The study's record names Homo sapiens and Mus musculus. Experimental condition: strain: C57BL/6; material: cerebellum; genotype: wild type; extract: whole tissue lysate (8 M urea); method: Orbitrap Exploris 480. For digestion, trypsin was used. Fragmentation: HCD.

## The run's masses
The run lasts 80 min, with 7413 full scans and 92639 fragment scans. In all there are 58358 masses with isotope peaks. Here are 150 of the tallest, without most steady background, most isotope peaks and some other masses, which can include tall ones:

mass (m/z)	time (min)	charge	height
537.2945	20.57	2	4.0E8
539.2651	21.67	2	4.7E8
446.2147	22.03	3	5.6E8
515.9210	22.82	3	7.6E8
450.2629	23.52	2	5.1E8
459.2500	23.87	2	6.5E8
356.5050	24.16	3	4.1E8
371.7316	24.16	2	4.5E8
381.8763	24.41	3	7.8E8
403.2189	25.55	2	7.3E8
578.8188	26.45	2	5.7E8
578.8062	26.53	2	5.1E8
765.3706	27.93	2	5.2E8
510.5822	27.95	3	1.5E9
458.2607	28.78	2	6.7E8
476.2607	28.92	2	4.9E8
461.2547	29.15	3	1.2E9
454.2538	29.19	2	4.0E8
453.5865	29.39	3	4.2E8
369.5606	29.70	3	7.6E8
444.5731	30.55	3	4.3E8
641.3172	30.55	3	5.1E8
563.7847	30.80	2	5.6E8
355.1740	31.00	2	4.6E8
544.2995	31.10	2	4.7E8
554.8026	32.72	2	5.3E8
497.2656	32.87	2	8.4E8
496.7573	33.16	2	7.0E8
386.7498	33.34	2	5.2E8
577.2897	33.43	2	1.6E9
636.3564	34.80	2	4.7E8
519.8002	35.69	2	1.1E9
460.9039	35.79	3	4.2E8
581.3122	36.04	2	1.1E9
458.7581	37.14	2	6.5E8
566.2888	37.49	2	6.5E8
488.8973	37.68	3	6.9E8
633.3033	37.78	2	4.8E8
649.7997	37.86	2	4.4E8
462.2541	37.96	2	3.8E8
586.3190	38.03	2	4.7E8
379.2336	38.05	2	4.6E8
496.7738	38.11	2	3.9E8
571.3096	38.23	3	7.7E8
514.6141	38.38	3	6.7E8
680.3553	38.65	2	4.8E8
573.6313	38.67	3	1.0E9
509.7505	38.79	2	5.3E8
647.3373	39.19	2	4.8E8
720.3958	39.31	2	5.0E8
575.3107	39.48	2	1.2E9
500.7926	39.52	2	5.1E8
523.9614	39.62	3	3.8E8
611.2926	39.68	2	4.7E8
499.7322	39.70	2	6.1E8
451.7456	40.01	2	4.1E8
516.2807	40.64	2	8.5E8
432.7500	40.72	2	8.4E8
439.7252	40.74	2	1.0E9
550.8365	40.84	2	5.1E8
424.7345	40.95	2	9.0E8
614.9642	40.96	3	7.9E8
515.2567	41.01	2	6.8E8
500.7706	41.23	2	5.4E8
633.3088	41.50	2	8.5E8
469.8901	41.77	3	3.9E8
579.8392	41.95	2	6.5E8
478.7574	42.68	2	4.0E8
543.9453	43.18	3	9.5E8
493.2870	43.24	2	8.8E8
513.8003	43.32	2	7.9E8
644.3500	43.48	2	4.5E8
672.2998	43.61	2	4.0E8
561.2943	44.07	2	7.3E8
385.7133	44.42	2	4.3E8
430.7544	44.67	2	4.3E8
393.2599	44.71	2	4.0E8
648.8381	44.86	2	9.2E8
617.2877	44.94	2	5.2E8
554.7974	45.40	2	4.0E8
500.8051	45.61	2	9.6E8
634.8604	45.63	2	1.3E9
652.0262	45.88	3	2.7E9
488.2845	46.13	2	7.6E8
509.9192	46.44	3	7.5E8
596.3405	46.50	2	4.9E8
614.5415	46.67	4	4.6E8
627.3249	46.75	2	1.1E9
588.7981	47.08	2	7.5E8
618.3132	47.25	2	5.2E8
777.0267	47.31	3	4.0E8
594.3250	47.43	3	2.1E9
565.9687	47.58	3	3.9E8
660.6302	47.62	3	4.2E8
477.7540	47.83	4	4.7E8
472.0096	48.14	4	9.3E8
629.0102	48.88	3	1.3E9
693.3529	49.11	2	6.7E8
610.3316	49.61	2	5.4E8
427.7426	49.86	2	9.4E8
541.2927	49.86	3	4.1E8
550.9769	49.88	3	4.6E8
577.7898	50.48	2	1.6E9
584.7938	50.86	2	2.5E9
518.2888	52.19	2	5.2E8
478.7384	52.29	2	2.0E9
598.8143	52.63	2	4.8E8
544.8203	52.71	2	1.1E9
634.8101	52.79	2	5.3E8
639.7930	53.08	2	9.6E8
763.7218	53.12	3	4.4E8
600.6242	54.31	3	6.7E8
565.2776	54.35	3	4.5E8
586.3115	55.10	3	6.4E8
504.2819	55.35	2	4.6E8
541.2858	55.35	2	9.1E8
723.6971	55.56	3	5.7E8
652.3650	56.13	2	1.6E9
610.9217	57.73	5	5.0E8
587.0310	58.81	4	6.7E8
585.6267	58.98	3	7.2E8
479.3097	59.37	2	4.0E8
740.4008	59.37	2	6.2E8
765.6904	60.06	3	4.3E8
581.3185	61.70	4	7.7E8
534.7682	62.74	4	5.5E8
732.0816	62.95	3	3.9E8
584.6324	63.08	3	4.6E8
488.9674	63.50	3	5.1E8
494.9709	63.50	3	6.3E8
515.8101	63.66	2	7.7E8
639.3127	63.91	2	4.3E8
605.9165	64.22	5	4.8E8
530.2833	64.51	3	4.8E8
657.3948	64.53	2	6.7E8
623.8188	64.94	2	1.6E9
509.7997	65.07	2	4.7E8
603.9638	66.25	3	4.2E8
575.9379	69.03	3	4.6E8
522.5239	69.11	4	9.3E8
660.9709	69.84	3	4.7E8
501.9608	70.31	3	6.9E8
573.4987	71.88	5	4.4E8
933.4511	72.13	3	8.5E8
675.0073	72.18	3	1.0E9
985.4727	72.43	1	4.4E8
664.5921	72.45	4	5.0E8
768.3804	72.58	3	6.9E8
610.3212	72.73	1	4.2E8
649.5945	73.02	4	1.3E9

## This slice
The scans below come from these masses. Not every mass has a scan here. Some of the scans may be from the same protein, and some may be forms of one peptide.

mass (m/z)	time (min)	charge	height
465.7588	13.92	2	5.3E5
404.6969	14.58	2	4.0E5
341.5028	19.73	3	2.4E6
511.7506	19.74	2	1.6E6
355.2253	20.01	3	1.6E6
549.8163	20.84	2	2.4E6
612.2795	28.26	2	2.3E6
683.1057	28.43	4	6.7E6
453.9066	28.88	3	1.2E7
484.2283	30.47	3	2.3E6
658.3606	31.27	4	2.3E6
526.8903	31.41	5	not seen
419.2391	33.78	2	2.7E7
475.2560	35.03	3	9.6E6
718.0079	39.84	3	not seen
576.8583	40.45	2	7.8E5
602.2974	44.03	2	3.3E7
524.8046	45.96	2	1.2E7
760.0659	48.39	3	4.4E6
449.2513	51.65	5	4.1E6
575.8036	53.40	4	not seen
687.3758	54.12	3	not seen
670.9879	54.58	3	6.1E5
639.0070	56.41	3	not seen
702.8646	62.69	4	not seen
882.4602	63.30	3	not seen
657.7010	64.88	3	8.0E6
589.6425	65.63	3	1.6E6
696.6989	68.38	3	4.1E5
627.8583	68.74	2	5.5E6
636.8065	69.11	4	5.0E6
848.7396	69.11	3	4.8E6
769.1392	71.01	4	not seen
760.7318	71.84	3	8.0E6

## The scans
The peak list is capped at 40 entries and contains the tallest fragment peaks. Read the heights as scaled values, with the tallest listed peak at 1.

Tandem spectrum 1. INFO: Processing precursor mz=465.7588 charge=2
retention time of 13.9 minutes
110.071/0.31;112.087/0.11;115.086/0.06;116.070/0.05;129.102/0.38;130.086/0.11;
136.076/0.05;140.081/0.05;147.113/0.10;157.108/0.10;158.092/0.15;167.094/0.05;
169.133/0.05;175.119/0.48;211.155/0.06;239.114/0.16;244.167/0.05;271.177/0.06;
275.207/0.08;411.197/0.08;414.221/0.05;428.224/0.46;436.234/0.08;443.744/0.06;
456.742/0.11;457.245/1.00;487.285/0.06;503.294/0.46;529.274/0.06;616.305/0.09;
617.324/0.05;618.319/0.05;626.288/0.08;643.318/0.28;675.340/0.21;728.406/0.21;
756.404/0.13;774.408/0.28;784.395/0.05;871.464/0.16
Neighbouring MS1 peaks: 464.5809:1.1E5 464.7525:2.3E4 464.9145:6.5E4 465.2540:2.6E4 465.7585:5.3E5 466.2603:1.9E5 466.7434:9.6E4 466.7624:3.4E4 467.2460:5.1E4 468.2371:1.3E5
Assigned peaks:
- imm R-NH3, 112.087
- y1-H2O, 157.108
- y1-NH3, 158.092
- y1, 175.119
- y2-NH3, 271.177
- b4-NH3, 411.197
- b4, 428.224
- precursor-NH3 2+, 457.245
- y4, 503.294
- b5, 529.274
- y5, 618.319
- b6-NH3, 626.288
- b6, 643.318
- y6, 675.340
- a7, 728.406
- b7, 756.404
- y7, 774.408
Putative peptide: RVGDTNLR, probability 99%
From: MAGUK p55 subfamily member 3 (Mpp3, O88910)

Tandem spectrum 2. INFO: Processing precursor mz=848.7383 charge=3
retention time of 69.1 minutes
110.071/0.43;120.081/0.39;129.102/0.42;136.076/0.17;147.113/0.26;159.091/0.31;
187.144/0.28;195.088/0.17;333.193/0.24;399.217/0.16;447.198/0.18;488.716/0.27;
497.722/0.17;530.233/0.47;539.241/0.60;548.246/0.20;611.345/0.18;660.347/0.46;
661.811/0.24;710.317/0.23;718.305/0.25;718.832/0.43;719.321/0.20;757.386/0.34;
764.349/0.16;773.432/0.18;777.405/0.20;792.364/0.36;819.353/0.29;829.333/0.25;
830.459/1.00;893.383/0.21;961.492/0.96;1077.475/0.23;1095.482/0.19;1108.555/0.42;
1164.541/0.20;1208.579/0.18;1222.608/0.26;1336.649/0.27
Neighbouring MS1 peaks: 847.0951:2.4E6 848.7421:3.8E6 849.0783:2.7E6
Assigned peaks:
- imm H, 110.071
- imm F, 120.081
- y1-H2O, 129.102
- y1, 147.113
- imm W, 159.091
- y2, 333.193
- b7 2+, 447.198
- b8-H2O 2+, 488.716
- b8 2+, 497.722
- b9-H2O 2+, 539.241
- b9 2+, 548.246
- y6, 660.347
- b11 2+, 661.811
- b12-NH3 2+, 710.317
- b12 2+, 718.832
- b6, 764.349
- y7, 773.432
- b13 2+, 792.364
- y8, 830.459
- b7, 893.383
- y9, 961.492
- b9-H2O, 1077.475
- b9, 1095.482
- y10, 1108.555
- b10, 1208.579
- y11, 1222.608
- y12, 1336.649
Putative peptide: HQHVFDETTLNNFMGLGQAAWK, probability 99%
From: Fumarylacetoacetase (Fah, P35505)

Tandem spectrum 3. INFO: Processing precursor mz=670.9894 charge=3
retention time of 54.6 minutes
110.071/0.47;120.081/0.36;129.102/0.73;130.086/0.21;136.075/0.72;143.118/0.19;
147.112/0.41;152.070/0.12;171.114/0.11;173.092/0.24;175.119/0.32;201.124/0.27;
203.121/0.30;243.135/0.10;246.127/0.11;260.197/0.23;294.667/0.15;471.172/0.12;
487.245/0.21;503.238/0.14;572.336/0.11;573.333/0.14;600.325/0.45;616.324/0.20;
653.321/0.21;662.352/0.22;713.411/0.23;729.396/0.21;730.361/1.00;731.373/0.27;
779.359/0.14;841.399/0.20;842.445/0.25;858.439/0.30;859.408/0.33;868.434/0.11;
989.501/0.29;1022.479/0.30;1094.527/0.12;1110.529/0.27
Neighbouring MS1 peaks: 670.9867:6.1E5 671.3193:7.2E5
Assigned peaks:
- y1-H2O, 129.102
- y1-NH3, 130.086
- imm Y, 136.075
- y1, 147.112
- IE internal, 243.135
- y2, 260.197
- EPDE internal, 471.172
- b4, 487.245
- a5, 572.336
- b5, 600.325
- b6, 713.411
- y6, 730.361
- y7-H2O, 841.399
- b7, 842.445
- y7, 859.408
- b8, 989.501
- y8, 1022.479
Putative peptide: RAMQIIEM[Oxidation]YEPDEELK, probability 90%; else RAM[Oxidation]QIIEMYEPDEELK, probability 5%
Localization is not certain.
From: 1-phosphatidylinositol 4,5-bisphosphate phosphodiesterase (Plcb4, Q91UZ1)

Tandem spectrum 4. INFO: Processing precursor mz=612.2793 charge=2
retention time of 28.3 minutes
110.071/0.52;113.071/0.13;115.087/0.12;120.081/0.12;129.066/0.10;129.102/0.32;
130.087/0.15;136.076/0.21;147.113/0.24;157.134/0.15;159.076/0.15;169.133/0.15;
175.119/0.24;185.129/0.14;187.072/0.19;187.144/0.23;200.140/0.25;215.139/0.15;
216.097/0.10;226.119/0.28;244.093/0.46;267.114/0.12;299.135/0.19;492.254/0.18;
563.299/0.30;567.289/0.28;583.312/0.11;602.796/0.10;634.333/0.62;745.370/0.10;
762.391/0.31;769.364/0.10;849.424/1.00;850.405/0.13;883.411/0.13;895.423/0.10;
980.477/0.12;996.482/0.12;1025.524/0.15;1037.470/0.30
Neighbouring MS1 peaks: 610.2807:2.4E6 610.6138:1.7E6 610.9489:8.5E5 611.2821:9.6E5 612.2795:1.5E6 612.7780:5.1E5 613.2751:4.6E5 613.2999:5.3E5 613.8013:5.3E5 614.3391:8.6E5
Assigned peaks:
- a2, 159.076
- y1, 175.119
- b2, 187.072
- TI-CO internal, 187.144
- TI internal, 215.139
- a3, 216.097
- b3, 244.093
- y4, 492.254
- y5, 563.299
- y6, 634.333
- y7-NH3, 745.370
- y7, 762.391
- y8, 849.424
Putative peptide: GEGMSQAATICR, probability 99%
From: Fumarylacetoacetase (Fah, P35505)

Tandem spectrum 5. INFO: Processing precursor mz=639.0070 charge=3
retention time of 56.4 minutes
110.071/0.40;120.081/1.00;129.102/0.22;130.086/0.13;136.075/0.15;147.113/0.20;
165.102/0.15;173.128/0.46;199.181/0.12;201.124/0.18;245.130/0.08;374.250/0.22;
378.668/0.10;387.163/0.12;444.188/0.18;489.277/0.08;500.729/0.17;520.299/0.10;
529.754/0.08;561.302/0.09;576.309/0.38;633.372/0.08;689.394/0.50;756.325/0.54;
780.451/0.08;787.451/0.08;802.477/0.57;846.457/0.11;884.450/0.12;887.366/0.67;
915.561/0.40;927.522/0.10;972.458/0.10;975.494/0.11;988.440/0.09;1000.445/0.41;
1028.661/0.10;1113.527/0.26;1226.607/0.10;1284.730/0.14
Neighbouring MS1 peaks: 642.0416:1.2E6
Assigned peaks:
- y1-H2O, 129.102
- y1-NH3, 130.086
- y1, 147.113
- LS-CO internal, 173.128
- LS internal, 201.124
- ML internal, 245.130
- y3, 374.250
- b7 2+, 378.668
- b3, 387.163
- b8 2+, 444.188
- y4, 489.277
- b9 2+, 500.729
- y5, 576.309
- y6, 689.394
- b7, 756.325
- y7, 802.477
- b8, 887.366
- y8, 915.561
- a9, 972.458
- b9, 1000.445
- b10, 1113.527
- b11, 1226.607
Putative peptide: RDDPSGQMLLLLSDARK, probability 99%
From: Plectin (Plec, Q9QXS1)

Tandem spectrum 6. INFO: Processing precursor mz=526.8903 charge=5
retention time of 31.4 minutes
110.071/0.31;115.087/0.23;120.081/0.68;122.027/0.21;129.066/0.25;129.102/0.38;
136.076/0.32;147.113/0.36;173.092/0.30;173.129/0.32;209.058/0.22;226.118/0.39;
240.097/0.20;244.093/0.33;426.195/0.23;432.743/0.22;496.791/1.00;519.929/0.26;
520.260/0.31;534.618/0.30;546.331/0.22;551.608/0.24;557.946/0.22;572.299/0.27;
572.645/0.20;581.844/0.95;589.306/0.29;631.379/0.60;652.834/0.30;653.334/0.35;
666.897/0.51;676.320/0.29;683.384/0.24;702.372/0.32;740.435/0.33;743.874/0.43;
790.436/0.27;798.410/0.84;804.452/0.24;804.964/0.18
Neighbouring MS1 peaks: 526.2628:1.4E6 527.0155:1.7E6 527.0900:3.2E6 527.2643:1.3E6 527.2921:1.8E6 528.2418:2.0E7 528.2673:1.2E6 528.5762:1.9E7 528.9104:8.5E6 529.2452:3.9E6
Assigned peaks:
- imm H, 110.071
- imm F, 120.081
- y1-H2O, 129.102
- y1, 147.113
- PQ internal, 226.118
- y8 2+, 496.791
- y10 2+, 581.844
- y11 2+, 631.379
- y12 2+, 666.897
- b6, 683.384
- y13 2+, 740.435
- b7, 798.410
Putative peptide: QRVVAEDPQQFAVAVPHTTRPRK, probability 90%
From: MAGUK p55 subfamily member 3 (Mpp3, O88910)

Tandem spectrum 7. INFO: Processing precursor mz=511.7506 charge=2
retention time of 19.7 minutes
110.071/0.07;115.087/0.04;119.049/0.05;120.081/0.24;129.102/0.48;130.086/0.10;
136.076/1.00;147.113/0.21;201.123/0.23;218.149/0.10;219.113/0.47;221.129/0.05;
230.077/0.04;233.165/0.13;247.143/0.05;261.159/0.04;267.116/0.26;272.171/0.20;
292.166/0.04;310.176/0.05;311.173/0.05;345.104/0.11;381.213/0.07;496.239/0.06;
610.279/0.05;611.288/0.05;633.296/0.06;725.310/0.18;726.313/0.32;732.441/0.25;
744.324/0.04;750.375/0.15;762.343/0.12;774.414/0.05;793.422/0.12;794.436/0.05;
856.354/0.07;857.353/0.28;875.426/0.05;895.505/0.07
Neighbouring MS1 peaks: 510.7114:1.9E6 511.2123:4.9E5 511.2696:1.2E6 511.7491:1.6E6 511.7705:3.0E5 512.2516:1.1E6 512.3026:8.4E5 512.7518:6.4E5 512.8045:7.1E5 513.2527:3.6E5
Assigned peaks:
- imm H, 110.071
- imm F, 120.081
- y1-H2O, 129.102
- y1-NH3, 130.086
- imm Y, 136.076
- y1, 147.113
- a2, 233.165
- b2, 261.159
- y2-H2O, 292.166
- y2, 310.176
- y4, 496.239
- y5, 633.296
- y6-H2O, 744.324
- y6, 762.343
- y7, 875.426
Putative peptide: FLEHGEYK, probability 99%
From: MAGUK p55 subfamily member 3 (Mpp3, O88910)
Probable co-eluting peptide: YMDNDYAK (2+), giving y2 218.149, y3 381.213, y5 610.279, y6 725.310, y7 856.354

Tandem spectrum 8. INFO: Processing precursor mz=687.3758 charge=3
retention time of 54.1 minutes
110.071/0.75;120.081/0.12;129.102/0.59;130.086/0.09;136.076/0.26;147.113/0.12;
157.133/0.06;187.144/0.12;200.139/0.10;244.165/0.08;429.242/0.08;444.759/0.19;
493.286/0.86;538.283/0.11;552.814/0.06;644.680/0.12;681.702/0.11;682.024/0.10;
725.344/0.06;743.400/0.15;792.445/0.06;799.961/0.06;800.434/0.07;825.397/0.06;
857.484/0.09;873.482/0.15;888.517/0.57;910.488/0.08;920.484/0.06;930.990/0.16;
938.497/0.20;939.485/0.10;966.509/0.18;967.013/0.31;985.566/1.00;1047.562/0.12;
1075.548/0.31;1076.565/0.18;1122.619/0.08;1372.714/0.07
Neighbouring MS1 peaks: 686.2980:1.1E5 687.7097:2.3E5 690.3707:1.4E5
Assigned peaks:
- imm H, 110.071
- imm F, 120.081
- y1-H2O, 129.102
- y1-NH3, 130.086
- imm Y, 136.076
- y1, 147.113
- b2, 200.139
- y7 2+, 444.759
- y8 2+, 493.286
- b9 2+, 538.283
- y16 3+, 644.680
- precursor-NH3 3+, 681.702
- y12 2+, 743.400
- y13 2+, 799.961
- y14 2+, 873.482
- y7, 888.517
- b8-H2O, 920.484
- y15 2+, 930.990
- b8, 938.497
- y16 2+, 966.509
- y16 2+ isotope, 967.013
- y8, 985.566
- a9, 1047.562
- b9, 1075.548
- y9, 1122.619
- y11, 1372.714
Putative peptide: KADFILSYHPPIFRPMK, probability 99%
From: NIF3-like protein 1 (Nif3l1, Q9EQ80)

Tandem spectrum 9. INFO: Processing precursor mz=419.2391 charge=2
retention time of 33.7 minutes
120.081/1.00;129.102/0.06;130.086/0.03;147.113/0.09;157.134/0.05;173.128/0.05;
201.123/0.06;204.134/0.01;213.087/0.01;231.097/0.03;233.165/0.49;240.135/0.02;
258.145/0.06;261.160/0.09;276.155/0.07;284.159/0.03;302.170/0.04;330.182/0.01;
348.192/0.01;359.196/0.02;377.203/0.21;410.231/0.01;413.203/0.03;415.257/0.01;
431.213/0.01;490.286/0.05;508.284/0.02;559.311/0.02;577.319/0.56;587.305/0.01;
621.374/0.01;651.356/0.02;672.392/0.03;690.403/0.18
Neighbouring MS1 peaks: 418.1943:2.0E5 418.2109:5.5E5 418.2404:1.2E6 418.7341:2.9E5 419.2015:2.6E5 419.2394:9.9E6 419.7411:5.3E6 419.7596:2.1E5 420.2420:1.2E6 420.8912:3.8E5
Assigned peaks:
- imm F, 120.081
- y1-H2O, 129.102
- y1-NH3, 130.086
- y1, 147.113
- LS-CO internal, 173.128
- LS internal, 201.123
- TE-H2O internal, 213.087
- TE internal, 231.097
- a2, 233.165
- y2-H2O, 258.145
- b2, 261.160
- y2, 276.155
- SIT-H2O internal, 284.159
- SIT internal, 302.170
- b3-H2O, 330.182
- b3, 348.192
- y3-H2O, 359.196
- y3, 377.203
- precursor-H2O 2+, 410.231
- LSIT internal, 415.257
- SITE internal, 431.213
- y4, 490.286
- y5-H2O, 559.311
- y5, 577.319
- y6-H2O, 672.392
- y6, 690.403
Putative peptide: FLSITEK, probability 99%
From: 1-phosphatidylinositol 4,5-bisphosphate phosphodiesterase (Plcb4, Q91UZ1)

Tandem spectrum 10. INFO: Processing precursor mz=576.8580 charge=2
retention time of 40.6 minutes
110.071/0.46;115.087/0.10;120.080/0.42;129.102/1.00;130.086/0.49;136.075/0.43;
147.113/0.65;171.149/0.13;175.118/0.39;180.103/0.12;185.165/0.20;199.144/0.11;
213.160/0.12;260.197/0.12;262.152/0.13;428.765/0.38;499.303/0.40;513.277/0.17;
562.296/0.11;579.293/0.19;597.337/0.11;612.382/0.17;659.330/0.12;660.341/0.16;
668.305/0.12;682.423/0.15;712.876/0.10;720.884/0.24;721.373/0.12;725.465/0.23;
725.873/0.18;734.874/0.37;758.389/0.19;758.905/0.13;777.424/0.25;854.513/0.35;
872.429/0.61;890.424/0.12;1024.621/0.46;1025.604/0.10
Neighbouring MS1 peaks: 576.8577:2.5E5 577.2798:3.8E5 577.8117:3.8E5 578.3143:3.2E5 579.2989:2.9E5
Assigned peaks:
- y1, 175.118
- y4, 499.303
- y5, 612.382
- y6, 725.465
- y7, 854.513
- y9, 1024.621
Putative peptide: KGIELIPQVR, probability 99%
From: 1-phosphatidylinositol 4,5-bisphosphate phosphodiesterase (Plcb4, Q91UZ1)

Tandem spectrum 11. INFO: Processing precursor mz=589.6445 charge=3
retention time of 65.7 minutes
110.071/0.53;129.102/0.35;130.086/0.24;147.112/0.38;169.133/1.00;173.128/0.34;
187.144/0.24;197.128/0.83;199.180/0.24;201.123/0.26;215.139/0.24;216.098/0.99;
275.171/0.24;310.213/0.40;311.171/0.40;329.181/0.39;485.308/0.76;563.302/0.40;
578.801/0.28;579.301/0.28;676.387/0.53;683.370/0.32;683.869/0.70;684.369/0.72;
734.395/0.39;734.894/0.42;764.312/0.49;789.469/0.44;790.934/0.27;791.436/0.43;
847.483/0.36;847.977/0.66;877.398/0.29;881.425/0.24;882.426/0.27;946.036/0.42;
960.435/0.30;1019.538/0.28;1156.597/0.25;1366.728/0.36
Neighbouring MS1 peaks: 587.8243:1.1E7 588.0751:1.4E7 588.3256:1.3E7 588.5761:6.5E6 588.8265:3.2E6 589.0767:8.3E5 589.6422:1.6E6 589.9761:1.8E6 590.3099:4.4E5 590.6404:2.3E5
Assigned peaks:
- imm H, 110.071
- y1-H2O, 129.102
- y1-NH3, 130.086
- y1, 147.112
- NIT-H2O internal, 311.171
- NIT internal, 329.181
- y5, 563.302
- y6, 676.387
- y12-H2O 2+, 684.369
- b8, 764.312
- y7, 789.469
- b9, 877.398
- b10-H2O, 960.435
Putative peptide: N[Ammonia-loss]GGLGHMNITLLSDITK, probability 20%; else NGGLGHMN[Ammonia-loss]ITLLSDITK, probability 20%
Localization is not certain.
From: Thioredoxin-dependent peroxide reductase, mitochondrial (Prdx3, P20108), if the peptide is right

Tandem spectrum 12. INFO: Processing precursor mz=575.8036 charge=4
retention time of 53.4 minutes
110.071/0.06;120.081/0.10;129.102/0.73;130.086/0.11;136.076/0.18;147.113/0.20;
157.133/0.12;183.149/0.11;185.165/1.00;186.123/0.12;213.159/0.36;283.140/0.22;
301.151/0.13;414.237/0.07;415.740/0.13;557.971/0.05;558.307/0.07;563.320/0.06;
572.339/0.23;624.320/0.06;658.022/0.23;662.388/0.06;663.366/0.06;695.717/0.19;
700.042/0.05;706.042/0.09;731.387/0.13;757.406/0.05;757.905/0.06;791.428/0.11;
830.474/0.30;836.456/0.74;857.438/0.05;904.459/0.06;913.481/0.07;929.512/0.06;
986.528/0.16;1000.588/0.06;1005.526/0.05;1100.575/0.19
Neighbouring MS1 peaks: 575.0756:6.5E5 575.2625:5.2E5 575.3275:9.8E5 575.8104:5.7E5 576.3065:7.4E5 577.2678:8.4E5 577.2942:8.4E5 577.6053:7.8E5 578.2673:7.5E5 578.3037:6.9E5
Assigned peaks:
- y1-H2O, 129.102
- y1-NH3, 130.086
- imm Y, 136.076
- y1, 147.113
- y7 2+, 415.740
- b5, 563.320
- b6, 662.388
- b7, 791.428
- y7, 830.474
- y9, 1000.588
- b9, 1005.526
Putative peptide: KIGTYVEVDMYGLPTDTIRK via the M+1 peak, probability 90%
From: 1-phosphatidylinositol 4,5-bisphosphate phosphodiesterase (Plcb4, Q91UZ1)

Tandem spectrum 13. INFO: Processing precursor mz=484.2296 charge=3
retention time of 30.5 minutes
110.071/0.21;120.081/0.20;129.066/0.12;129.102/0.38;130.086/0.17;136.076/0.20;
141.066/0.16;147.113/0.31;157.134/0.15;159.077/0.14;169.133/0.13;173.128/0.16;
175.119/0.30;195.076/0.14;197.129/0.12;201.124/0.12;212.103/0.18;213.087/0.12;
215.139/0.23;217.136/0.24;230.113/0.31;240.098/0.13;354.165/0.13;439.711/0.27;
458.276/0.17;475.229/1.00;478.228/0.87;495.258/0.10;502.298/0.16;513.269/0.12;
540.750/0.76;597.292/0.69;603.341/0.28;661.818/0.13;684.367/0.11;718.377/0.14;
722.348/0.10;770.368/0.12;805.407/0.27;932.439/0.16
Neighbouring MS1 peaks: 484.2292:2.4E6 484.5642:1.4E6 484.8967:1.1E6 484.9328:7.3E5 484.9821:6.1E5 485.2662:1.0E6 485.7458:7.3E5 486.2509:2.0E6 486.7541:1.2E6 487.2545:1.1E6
Assigned peaks:
- AS-H2O internal, 141.066
- AS internal, 159.077
- y1, 175.119
- a2, 230.113
- b2-H2O, 240.098
- b3-NH3, 354.165
- y7 2+, 439.711
- y8 2+, 475.229
- precursor-H2O 3+, 478.228
- y9 2+, 540.750
- y10 2+, 597.292
- y11 2+, 661.818
Putative peptide: QELMASMEEARR, probability 99%
From: Plectin (Plec, Q9QXS1)

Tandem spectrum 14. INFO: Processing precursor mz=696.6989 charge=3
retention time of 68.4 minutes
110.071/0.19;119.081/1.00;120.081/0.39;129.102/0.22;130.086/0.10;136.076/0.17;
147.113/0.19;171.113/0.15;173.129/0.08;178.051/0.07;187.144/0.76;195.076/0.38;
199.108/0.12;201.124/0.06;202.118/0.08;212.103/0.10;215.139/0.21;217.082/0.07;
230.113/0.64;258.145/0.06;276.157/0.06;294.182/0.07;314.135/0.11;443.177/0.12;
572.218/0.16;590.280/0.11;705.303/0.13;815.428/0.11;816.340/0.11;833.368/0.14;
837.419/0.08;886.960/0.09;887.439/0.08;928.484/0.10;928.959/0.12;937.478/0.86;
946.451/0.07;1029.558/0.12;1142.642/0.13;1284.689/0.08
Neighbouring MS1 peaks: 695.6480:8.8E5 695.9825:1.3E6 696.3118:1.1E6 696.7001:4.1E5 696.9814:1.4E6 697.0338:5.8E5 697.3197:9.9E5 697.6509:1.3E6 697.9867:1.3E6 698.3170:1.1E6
Assigned peaks:
- y1-H2O, 129.102
- y1-NH3, 130.086
- y1, 147.113
- TV-CO internal, 173.129
- a2, 187.144
- TV internal, 201.124
- b2, 215.139
- y2-H2O, 258.145
- y2, 276.157
- y5, 590.280
- y6, 705.303
- y7-NH3, 816.340
- y7, 833.368
- y14 2+, 837.419
- y15 2+, 886.960
- y16-H2O 2+, 928.484
- y16-NH3 2+, 928.959
- y16 2+, 937.478
- y8, 946.451
- b9, 1029.558
- b10, 1142.642
Putative peptide: TITVTRLEDLLQDAQDEK, probability 99%
From: Plectin (Plec, Q9QXS1)

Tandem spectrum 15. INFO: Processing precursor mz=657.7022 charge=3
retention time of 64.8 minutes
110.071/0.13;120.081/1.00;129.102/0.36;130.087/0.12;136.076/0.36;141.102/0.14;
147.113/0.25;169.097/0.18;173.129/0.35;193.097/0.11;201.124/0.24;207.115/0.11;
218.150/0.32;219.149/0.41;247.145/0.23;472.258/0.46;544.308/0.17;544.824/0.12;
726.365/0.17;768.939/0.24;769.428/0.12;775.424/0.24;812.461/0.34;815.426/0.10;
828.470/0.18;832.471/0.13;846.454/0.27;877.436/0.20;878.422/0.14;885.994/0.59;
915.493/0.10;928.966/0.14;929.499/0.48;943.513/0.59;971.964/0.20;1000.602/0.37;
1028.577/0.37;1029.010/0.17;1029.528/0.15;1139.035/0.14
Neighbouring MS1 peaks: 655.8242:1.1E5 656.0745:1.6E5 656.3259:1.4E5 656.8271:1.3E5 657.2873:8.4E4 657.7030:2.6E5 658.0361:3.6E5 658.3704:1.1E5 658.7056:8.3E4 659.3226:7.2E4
Assigned peaks:
- imm F, 120.081
- y1-H2O, 129.102
- y1-NH3, 130.087
- AP-CO internal, 141.102
- y1, 147.113
- AP internal, 169.097
- a2, 173.129
- b2, 201.124
- y2, 218.150
- y9 2+, 472.258
- y15 2+, 768.939
- y7, 775.424
- y16 2+, 812.461
- b8-NH3, 815.426
- b8, 832.471
- y8, 846.454
- y17 2+, 885.994
- y18 2+, 929.499
- y9, 943.513
- b10, 1028.577
Putative peptide: LSFSGLRAPVPASELLDAK, probability 99%
From: Plectin (Plec, Q9QXS1)

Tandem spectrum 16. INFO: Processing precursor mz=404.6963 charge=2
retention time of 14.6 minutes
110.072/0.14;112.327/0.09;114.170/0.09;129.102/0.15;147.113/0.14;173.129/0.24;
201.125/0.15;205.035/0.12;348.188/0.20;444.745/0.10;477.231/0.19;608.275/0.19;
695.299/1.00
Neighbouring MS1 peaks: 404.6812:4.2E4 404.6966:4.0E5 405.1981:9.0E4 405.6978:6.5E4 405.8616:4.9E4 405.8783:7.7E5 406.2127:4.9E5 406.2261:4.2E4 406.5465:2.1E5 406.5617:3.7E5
Assigned peaks:
- y1-H2O, 129.102
- y1, 147.113
- a2, 173.129
- b2, 201.125
- y3, 348.188
- y4, 477.231
- y5, 608.275
- y6, 695.299
Putative peptide: ISMENSK, probability 99%
From: 1-phosphatidylinositol 4,5-bisphosphate phosphodiesterase (Plcb4, Q91UZ1)

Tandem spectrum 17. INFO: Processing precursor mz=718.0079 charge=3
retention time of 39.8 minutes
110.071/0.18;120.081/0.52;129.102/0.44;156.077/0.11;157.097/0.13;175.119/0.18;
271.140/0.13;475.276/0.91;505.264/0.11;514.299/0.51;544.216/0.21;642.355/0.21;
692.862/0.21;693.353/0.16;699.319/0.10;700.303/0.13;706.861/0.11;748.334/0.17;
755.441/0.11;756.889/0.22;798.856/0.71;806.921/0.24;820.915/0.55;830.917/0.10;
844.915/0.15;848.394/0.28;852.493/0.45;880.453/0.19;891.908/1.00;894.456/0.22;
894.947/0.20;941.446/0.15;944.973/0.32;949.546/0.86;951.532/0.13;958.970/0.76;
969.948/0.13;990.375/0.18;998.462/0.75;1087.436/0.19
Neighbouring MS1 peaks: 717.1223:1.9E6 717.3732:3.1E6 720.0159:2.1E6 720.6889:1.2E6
Assigned peaks:
- imm F, 120.081
- a2, 129.102
- b2, 157.097
- y1, 175.119
- b4, 271.140
- y13 2+, 748.334
- y14 2+, 798.856
- y15 2+, 848.394
- y16 2+, 891.908
- y17 2+, 941.446
- y18 2+, 969.948
- y19 2+, 998.462
Putative peptide: GVGGVSVTSFPARCDGEEQTR, probability 90%
From: NIF3-like protein 1 (Nif3l1, Q9EQ80)

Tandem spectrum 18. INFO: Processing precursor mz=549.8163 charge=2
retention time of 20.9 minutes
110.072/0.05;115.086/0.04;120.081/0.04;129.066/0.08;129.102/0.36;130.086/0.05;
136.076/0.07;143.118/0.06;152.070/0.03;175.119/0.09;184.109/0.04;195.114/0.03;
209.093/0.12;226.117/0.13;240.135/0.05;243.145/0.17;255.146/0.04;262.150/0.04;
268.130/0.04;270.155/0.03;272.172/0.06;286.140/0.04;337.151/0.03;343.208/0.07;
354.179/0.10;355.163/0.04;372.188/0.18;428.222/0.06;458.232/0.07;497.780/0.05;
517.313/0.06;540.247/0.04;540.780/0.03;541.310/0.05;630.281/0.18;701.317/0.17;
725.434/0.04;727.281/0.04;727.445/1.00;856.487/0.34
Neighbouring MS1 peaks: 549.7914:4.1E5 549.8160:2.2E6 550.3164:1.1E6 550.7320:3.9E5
Assigned peaks:
- GA internal, 129.066
- y1, 175.119
- b2-NH3, 226.117
- b2, 243.145
- b3-H2O, 354.179
- b3-NH3, 355.163
- b3, 372.188
- y5, 517.313
- precursor-NH3 2+, 541.310
- y7, 727.445
- y8, 856.487
Putative peptide: NKEPLGATIR, probability 90%
From: MAGUK p55 subfamily member 3 (Mpp3, O88910)

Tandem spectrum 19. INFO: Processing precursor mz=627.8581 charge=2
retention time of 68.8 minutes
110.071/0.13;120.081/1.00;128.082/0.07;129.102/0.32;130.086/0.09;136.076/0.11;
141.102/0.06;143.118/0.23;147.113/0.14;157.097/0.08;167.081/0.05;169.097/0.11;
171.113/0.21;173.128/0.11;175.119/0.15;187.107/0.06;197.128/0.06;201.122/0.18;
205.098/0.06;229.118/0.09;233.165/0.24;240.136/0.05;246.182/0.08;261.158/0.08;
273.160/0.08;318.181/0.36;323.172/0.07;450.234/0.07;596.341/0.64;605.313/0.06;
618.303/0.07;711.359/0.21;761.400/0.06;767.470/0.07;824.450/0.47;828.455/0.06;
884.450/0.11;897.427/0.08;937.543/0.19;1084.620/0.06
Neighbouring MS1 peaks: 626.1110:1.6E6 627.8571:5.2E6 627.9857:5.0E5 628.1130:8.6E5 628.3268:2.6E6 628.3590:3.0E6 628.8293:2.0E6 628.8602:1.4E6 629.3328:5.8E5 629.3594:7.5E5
Assigned peaks:
- imm F, 120.081
- y1-H2O, 129.102
- y1-NH3, 130.086
- a2, 143.118
- y1, 147.113
- GV internal, 157.097
- b2, 171.113
- ID-CO internal, 201.122
- ID internal, 229.118
- LF-CO internal, 233.165
- y2, 246.182
- LF internal, 261.158
- b3, 318.181
- PN[Ammonia-loss]GVV internal, 450.234
- y6, 596.341
- y8, 824.450
- y9, 937.543
Putative peptide: GLFIIDPN[Ammonia-loss]GVVK, probability 70%
From: Thioredoxin-dependent peroxide reductase, mitochondrial (Prdx3, P20108), if the peptide is right

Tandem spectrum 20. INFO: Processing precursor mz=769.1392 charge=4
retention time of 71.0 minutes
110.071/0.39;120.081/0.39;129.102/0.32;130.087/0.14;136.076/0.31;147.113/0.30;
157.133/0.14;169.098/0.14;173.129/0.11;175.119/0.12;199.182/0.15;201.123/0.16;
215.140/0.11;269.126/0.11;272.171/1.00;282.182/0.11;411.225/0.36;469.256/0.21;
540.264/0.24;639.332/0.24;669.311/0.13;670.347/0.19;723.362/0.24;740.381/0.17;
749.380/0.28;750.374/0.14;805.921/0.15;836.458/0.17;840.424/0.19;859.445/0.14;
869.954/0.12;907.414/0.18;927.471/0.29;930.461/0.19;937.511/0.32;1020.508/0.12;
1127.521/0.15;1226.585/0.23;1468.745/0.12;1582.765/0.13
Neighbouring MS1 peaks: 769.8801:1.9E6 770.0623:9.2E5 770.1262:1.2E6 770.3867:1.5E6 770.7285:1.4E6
Assigned peaks:
- imm H, 110.071
- imm F, 120.081
- imm Y, 136.076
- TV-CO internal, 173.129
- y1, 175.119
- TV internal, 201.123
- LT internal, 215.140
- y2, 272.171
- y12-H2O 2+, 740.381
- y12 2+, 749.380
- y13 2+, 805.921
- y14 2+, 869.954
- b8, 907.414
- y15 2+, 927.471
- y23 3+, 930.461
- b9, 1020.508
Putative peptide: INGDKTDYLTVDQLVSFLNEHQRDPR, probability 90%
From: 1-phosphatidylinositol 4,5-bisphosphate phosphodiesterase (Plcb4, Q91UZ1)

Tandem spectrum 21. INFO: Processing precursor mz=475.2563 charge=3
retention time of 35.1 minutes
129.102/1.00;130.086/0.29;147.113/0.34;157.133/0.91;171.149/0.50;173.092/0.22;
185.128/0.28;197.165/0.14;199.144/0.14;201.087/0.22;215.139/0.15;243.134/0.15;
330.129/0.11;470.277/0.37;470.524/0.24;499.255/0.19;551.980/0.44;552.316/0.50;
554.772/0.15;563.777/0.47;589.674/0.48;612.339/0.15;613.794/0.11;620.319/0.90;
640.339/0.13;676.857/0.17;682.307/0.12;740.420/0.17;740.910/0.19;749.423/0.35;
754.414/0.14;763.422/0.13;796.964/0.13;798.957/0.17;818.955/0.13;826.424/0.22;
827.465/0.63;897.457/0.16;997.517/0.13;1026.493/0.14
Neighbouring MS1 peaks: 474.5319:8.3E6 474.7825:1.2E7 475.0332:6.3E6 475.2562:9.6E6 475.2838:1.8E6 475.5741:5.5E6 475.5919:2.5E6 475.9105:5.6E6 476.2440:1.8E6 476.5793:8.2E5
Assigned peaks:
- y1-H2O, 129.102
- y1-NH3, 130.086
- y1, 147.113
- a2, 157.133
- b2, 185.128
- y8 2+, 499.255
- y9-H2O 2+, 554.772
- y9 2+, 563.777
- y10 2+, 620.319
- y11 2+, 676.857
Putative peptide: ALLEEIERHGEK, probability 90%
From: Plectin (Plec, Q9QXS1)

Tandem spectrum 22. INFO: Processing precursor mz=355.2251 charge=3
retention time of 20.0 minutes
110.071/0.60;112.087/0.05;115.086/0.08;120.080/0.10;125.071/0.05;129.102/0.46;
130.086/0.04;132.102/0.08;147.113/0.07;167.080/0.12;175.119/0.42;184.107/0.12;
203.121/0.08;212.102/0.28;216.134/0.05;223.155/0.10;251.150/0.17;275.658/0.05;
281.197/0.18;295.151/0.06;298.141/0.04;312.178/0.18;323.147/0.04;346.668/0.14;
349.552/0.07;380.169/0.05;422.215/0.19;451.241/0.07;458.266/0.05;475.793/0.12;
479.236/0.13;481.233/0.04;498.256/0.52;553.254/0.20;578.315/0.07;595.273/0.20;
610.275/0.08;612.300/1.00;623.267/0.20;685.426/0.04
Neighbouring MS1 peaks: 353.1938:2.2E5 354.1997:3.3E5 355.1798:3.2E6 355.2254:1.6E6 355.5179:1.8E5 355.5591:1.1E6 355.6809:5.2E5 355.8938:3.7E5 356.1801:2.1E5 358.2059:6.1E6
Assigned peaks:
- imm H, 110.071
- y1, 132.102
- a2, 223.155
- b2, 251.150
- precursor-NH3 3+, 349.552
- y4-NH3, 458.266
- y6, 685.426
Putative peptide: HLKPLQSKL, probability 90%
From: Peroxisomal acyl-coenzyme A oxidase 1 (Acox1, Q9R0H0)

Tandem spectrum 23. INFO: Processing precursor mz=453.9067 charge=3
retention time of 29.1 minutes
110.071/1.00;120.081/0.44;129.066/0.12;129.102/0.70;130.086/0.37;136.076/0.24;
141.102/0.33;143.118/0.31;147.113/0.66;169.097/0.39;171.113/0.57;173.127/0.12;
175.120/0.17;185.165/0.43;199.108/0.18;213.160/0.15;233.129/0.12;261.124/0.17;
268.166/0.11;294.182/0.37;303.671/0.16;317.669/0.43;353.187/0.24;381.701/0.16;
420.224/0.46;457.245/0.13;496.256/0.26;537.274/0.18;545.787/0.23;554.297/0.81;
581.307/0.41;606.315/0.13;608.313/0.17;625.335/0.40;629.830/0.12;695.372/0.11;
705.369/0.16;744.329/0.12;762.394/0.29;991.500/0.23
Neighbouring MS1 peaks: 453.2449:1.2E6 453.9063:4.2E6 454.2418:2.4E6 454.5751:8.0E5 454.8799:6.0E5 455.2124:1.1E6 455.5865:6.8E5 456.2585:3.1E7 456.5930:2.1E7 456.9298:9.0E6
Assigned peaks:
- imm H, 110.071
- imm F, 120.081
- y1-H2O, 129.102
- y1-NH3, 130.086
- imm Y, 136.076
- PA-CO internal, 141.102
- y1, 147.113
- PA internal, 169.097
- a2, 171.113
- b2, 199.108
- PY-CO internal, 233.129
- PY internal, 261.124
- PAV internal, 268.166
- y2, 294.182
- y6 2+, 381.701
- y11 3+, 420.224
- y3, 457.245
- y8 2+, 496.256
- y4-NH3, 537.274
- y9 2+, 545.787
- y4, 554.297
- y10 2+, 581.307
- y5-NH3, 608.313
- y5, 625.335
- y11 2+, 629.830
- y6, 762.394
- y8, 991.500
Putative peptide: TPAVTQHAPYFK, probability 99%
From: Thioredoxin-dependent peroxide reductase, mitochondrial (Prdx3, P20108)

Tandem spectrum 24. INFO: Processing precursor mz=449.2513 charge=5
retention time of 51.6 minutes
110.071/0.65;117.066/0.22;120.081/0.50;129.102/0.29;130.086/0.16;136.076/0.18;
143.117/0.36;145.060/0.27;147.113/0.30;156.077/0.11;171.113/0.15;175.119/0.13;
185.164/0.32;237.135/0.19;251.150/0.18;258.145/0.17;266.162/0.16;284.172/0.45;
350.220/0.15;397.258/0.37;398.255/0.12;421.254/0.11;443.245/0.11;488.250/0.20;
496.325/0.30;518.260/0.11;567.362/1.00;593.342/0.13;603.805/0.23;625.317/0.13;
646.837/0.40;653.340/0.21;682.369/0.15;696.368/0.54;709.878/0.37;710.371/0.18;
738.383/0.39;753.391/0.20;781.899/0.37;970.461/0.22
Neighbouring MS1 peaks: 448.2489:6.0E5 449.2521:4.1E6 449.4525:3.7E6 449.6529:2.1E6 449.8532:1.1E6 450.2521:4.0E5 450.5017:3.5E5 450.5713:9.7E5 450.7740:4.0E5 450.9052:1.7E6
Assigned peaks:
- imm H, 110.071
- a2, 117.066
- y1-H2O, 129.102
- y1-NH3, 130.086
- GL-CO internal, 143.117
- b2, 145.060
- y1, 147.113
- GL internal, 171.113
- VH internal, 237.135
- LH internal, 251.150
- b3, 258.145
- y2-H2O, 266.162
- y2, 284.172
- LVH internal, 350.220
- y3, 397.258
- AVLH internal, 421.254
- y4, 496.325
- y5, 567.362
- b6, 593.342
- b12 2+, 646.837
- b13 2+, 696.368
- b14 2+, 753.391
- b15 2+, 781.899
Putative peptide: SGLVHVGDELREVNGIAVLHK, probability 99%
From: MAGUK p55 subfamily member 3 (Mpp3, O88910)

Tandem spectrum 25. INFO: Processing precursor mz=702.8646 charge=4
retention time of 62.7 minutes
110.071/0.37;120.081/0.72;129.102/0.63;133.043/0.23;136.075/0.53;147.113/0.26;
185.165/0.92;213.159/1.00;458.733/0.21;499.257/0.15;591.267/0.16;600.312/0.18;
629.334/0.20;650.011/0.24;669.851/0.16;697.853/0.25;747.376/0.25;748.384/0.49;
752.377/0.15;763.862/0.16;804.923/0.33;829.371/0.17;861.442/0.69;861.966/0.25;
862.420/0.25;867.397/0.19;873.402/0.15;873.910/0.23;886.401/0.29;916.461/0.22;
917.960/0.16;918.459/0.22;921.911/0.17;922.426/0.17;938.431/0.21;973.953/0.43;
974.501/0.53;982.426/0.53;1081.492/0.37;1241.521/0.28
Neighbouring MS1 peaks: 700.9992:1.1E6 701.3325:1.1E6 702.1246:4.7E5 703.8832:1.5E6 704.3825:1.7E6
Assigned peaks:
- imm H, 110.071
- imm F, 120.081
- y8 2+, 458.733
- b5, 499.257
- b6, 600.312
- y11 2+, 629.334
- y17 3+, 650.011
- y12 2+, 697.853
- b7, 747.376
- y13 2+, 748.384
- y14 2+, 804.923
- y8, 916.461
- y17 2+, 974.501
Putative peptide: ERAAATFNPELITHILDGSPENTRR, probability 90%
From: Peroxisomal acyl-coenzyme A oxidase 1 (Acox1, Q9R0H0)

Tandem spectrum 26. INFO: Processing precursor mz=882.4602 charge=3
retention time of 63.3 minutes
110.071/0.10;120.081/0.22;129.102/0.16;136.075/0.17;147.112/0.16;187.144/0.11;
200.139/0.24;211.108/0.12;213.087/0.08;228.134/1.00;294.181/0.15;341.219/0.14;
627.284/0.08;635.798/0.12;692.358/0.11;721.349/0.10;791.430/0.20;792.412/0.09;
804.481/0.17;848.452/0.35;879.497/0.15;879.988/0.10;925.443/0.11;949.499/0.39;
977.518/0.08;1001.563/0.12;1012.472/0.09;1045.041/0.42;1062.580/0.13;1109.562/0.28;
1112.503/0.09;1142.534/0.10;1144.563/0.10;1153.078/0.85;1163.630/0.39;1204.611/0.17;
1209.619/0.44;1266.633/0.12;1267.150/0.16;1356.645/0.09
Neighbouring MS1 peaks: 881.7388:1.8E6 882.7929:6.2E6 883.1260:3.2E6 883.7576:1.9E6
Assigned peaks:
- imm F, 120.081
- y1-H2O, 129.102
- y1, 147.112
- a2, 200.139
- b2-NH3, 211.108
- b2, 228.134
- y2, 294.181
- b3, 341.219
- b11-NH3 2+, 627.284
- b11 2+, 635.798
- y7, 791.430
- y8, 848.452
- y16 2+, 879.497
- y9, 949.499
- y19 2+, 1045.041
- y10, 1062.580
- y20 2+, 1109.562
- y21-NH3 2+, 1144.563
- y21 2+, 1153.078
- y11, 1163.630
- y22 2+, 1209.619
- y23 2+, 1266.633
Putative peptide: INISEGNC[Carbamidomethyl]PERIVTITGPTDAIFK, probability 99%
From: Poly(rC)-binding protein 3 (Pcbp3, P57722)

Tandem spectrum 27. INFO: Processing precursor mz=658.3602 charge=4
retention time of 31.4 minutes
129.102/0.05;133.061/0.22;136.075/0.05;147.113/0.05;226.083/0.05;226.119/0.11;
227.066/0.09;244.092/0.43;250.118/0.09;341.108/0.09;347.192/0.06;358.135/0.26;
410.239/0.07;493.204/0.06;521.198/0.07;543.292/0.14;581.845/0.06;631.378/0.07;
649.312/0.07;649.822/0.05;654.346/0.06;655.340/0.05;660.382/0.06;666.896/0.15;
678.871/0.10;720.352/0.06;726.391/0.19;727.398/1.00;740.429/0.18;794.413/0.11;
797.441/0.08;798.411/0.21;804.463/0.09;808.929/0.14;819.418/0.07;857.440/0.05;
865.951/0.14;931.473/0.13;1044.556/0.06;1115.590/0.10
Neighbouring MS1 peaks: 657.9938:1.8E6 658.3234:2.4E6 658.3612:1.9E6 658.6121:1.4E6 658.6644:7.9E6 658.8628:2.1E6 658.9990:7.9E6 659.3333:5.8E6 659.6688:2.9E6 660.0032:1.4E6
The same neutral mass as scan 6, in a different charge state and at about the same time. The peaks in common include that scan's b7, y1, y10 2+, y11 2+, y12 2+ and y13 2+.
Assigned peaks:
- y1-H2O, 129.102
- y1, 147.113
- y10 2+, 581.845
- y11 2+, 631.378
- b11 2+, 649.822
- y12 2+, 666.896
- y13 2+, 740.429
- b7, 798.411
- y14 2+, 804.463
- y20-NH3 2+, 1115.590
Putative peptide: QRVVAEDPQQFAVAVPHTTRPRK, probability 90%
From: MAGUK p55 subfamily member 3 (Mpp3, O88910)
Probable co-eluting peptide: DQNYPGAIAIHHPNVAEK (3+), giving b2 244.092, y3 347.192, b3 358.135, b4 521.198, y7 794.413, y8 931.473, y9 1044.556

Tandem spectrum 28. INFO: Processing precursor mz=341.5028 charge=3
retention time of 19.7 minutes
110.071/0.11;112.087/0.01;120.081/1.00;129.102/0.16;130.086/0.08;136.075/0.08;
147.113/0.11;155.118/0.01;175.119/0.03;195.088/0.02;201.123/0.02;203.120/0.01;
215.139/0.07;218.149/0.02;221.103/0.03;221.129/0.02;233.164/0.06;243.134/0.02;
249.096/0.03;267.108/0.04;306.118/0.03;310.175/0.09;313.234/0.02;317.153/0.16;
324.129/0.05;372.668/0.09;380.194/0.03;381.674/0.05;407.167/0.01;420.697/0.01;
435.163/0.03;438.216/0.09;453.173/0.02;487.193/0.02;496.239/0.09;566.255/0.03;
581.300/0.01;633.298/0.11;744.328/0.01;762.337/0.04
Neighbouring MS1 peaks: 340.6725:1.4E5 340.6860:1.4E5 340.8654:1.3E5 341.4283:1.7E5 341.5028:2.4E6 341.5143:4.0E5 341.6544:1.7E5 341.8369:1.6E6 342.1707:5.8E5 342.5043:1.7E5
Same neutral mass as scan 7, at another charge and at about the same time. The peaks in common include scan 7's y1, y2, y4, y5 and y6.
Assigned peaks:
- imm H, 110.071
- imm F, 120.081
- y1-H2O, 129.102
- y1-NH3, 130.086
- imm Y, 136.075
- y1, 147.113
- HG internal, 195.088
- LE-CO internal, 215.139
- a2, 233.164
- LE internal, 243.134
- EH-H2O internal, 249.096
- EH internal, 267.108
- EHG-H2O internal, 306.118
- y2, 310.175
- y5 2+, 317.153
- EHG internal, 324.129
- y6-H2O 2+, 372.668
- LEH internal, 380.194
- y6 2+, 381.674
- y7 2+, 438.216
- EHGE internal, 453.173
- HGEY internal, 487.193
- y4, 496.239
- y5, 633.298
- y6-H2O, 744.328
- y6, 762.337
Putative peptide: FLEHGEYK, probability 99%
From: MAGUK p55 subfamily member 3 (Mpp3, O88910)

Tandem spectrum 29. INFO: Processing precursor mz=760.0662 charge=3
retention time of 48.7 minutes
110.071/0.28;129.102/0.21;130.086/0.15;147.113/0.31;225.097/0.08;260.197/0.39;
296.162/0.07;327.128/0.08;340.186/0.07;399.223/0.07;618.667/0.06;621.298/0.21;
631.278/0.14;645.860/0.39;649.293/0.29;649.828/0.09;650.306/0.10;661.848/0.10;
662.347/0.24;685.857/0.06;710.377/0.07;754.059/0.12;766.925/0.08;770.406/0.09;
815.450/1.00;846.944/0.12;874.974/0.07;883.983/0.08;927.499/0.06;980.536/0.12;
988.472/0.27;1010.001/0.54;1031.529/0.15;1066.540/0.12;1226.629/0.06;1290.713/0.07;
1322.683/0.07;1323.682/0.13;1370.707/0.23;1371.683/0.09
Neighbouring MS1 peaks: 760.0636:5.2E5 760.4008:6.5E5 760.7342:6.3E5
Assigned peaks:
- imm H, 110.071
- y1-H2O, 129.102
- y1-NH3, 130.086
- y1, 147.113
- SH internal, 225.097
- y2, 260.197
- b3, 296.162
- PND internal, 327.128
- PLE internal, 340.186
- a6, 621.298
- b6-H2O, 631.278
- y12 2+, 645.860
- b6, 649.293
- b12 2+, 649.828
- y13 2+, 710.377
- precursor-H2O 3+, 754.059
- y14 2+, 766.925
- y7, 770.406
- y15 2+, 815.450
- b16 2+, 846.944
- y16-H2O 2+, 874.974
- y16 2+, 883.983
- y17 2+, 927.499
- y9, 980.536
- b9, 988.472
- b19 2+, 1010.001
- b20 2+, 1066.540
- y12, 1290.713
Putative peptide: [Gln->pyro-Glu]-QALESHPLEPGRPLPSPNDLK, probability 99%
From: 1-phosphatidylinositol 4,5-bisphosphate phosphodiesterase (Plcb4, Q91UZ1)

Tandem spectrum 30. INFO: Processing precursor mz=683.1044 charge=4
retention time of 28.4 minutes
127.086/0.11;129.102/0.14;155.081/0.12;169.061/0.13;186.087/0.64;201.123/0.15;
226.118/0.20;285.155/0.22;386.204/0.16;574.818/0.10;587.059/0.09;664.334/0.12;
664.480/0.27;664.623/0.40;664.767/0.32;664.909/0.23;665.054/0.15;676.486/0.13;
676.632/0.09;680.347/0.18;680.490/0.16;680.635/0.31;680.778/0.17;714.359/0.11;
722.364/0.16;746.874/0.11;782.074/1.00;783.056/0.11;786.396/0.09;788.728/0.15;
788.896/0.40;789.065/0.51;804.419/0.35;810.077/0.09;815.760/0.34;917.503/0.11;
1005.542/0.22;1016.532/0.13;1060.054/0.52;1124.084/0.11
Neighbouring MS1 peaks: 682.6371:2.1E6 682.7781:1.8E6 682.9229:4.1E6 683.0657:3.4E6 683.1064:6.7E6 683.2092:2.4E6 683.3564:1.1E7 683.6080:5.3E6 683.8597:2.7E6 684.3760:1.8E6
Assigned peaks:
- y1-H2O, 129.102
- b2-NH3, 169.061
- b2, 186.087
- VT internal, 201.123
- PQ internal, 226.118
- b3, 285.155
- b4, 386.204
- y23 3+, 782.074
- y8, 804.419
- y24 3+, 815.760
- y9, 917.503
- y20 2+, 1016.532
- y21 2+, 1060.054
- y22 2+, 1124.084
Putative peptide: ANVTPQSSSELRPTTTAALGSGQEAKK, probability 90%
From: 1-phosphatidylinositol 4,5-bisphosphate phosphodiesterase (Plcb4, Q91UZ1)

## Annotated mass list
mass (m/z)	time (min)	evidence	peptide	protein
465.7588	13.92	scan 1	RVGDTNLR	Mpp3
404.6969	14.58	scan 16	ISMENSK	Plcb4
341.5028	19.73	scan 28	FLEHGEYK	Mpp3
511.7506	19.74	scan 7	FLEHGEYK	Mpp3
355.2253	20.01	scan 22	HLKPLQSKL	Acox1
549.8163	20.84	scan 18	NKEPLGATIR	Mpp3
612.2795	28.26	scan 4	GEGMSQAATICR	Fah
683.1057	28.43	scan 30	ANVTPQSSSELRPTTTAALGSGQEAKK	Plcb4
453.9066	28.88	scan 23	TPAVTQHAPYFK	Prdx3
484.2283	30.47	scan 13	QELMASMEEARR	Plec
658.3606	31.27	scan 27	QRVVAEDPQQFAVAVPHTTRPRK	Mpp3
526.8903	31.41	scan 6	QRVVAEDPQQFAVAVPHTTRPRK	Mpp3
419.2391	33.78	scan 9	FLSITEK	Plcb4
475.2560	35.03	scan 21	ALLEEIERHGEK	Plec
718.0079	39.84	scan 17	GVGGVSVTSFPARCDGEEQTR	Nif3l1
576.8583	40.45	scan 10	KGIELIPQVR	Plcb4
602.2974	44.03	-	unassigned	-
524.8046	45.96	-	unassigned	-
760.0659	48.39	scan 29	[Gln->pyro-Glu]-QALESHPLEPGRPLPSPNDLK	Plcb4
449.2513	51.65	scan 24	SGLVHVGDELREVNGIAVLHK	Mpp3
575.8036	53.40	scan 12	KIGTYVEVDMYGLPTDTIRK via the M+1 peak	Plcb4
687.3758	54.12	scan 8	KADFILSYHPPIFRPMK	Nif3l1
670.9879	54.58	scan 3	RAMQIIEM[Oxidation]YEPDEELK (site uncertain)	Plcb4
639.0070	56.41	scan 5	RDDPSGQMLLLLSDARK	Plec
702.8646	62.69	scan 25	ERAAATFNPELITHILDGSPENTRR	Acox1
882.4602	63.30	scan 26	INISEGNC[Carbamidomethyl]PERIVTITGPTDAIFK	Pcbp3
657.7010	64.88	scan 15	LSFSGLRAPVPASELLDAK	Plec
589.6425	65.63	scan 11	N[Ammonia-loss]GGLGHMNITLLSDITK (only a guess)	Prdx3, if the peptide is right
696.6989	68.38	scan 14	TITVTRLEDLLQDAQDEK	Plec
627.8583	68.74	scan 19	GLFIIDPN[Ammonia-loss]GVVK (uncertain)	Prdx3, if the peptide is right
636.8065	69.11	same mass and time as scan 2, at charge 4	HQHVFDETTLNNFMGLGQAAWK	Fah
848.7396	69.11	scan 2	HQHVFDETTLNNFMGLGQAAWK	Fah
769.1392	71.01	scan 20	INGDKTDYLTVDQLVSFLNEHQRDPR	Plcb4
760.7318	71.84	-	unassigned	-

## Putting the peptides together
- Scans 1, 6, 7, 18, 24, 27 and 28: 5 peptides of MAGUK p55 subfamily member 3 (Mpp3, O88910). These scans cover residues 143-152, 174-194, 275-282, 403-425 and 451-458 of its 568 residues.
- Scans 2 and 4: 2 peptides of Fumarylacetoacetase (Fah, P35505). These scans cover residues 58-79 and 305-316 of its 419 residues.
- Scans 3, 9, 10, 12, 16, 20, 29 and 30: 8 peptides of 1-phosphatidylinositol 4,5-bisphosphate phosphodiesterase (Plcb4, Q91UZ1). These scans cover residues 229-254, 267-282, 435-455, 717-736, 841-847, 883-918 and 1083-1089 of its 1175 residues.
- Scans 5, 13, 14, 15 and 21: 5 peptides of Plectin (Plec, Q9QXS1). These scans cover residues 899-916, 1398-1409, 2691-2702, 3447-3465 and 4010-4026 of its 4691 residues.
- Scans 8 and 17: 2 peptides of NIF3-like protein 1 (Nif3l1, Q9EQ80). These scans cover residues 84-100 and 187-207 of its 376 residues.
- Scans 22 and 25: 2 peptides of Peroxisomal acyl-coenzyme A oxidase 1 (Acox1, Q9R0H0). These scans cover residues 8-32 and 653-661 of its 661 residues.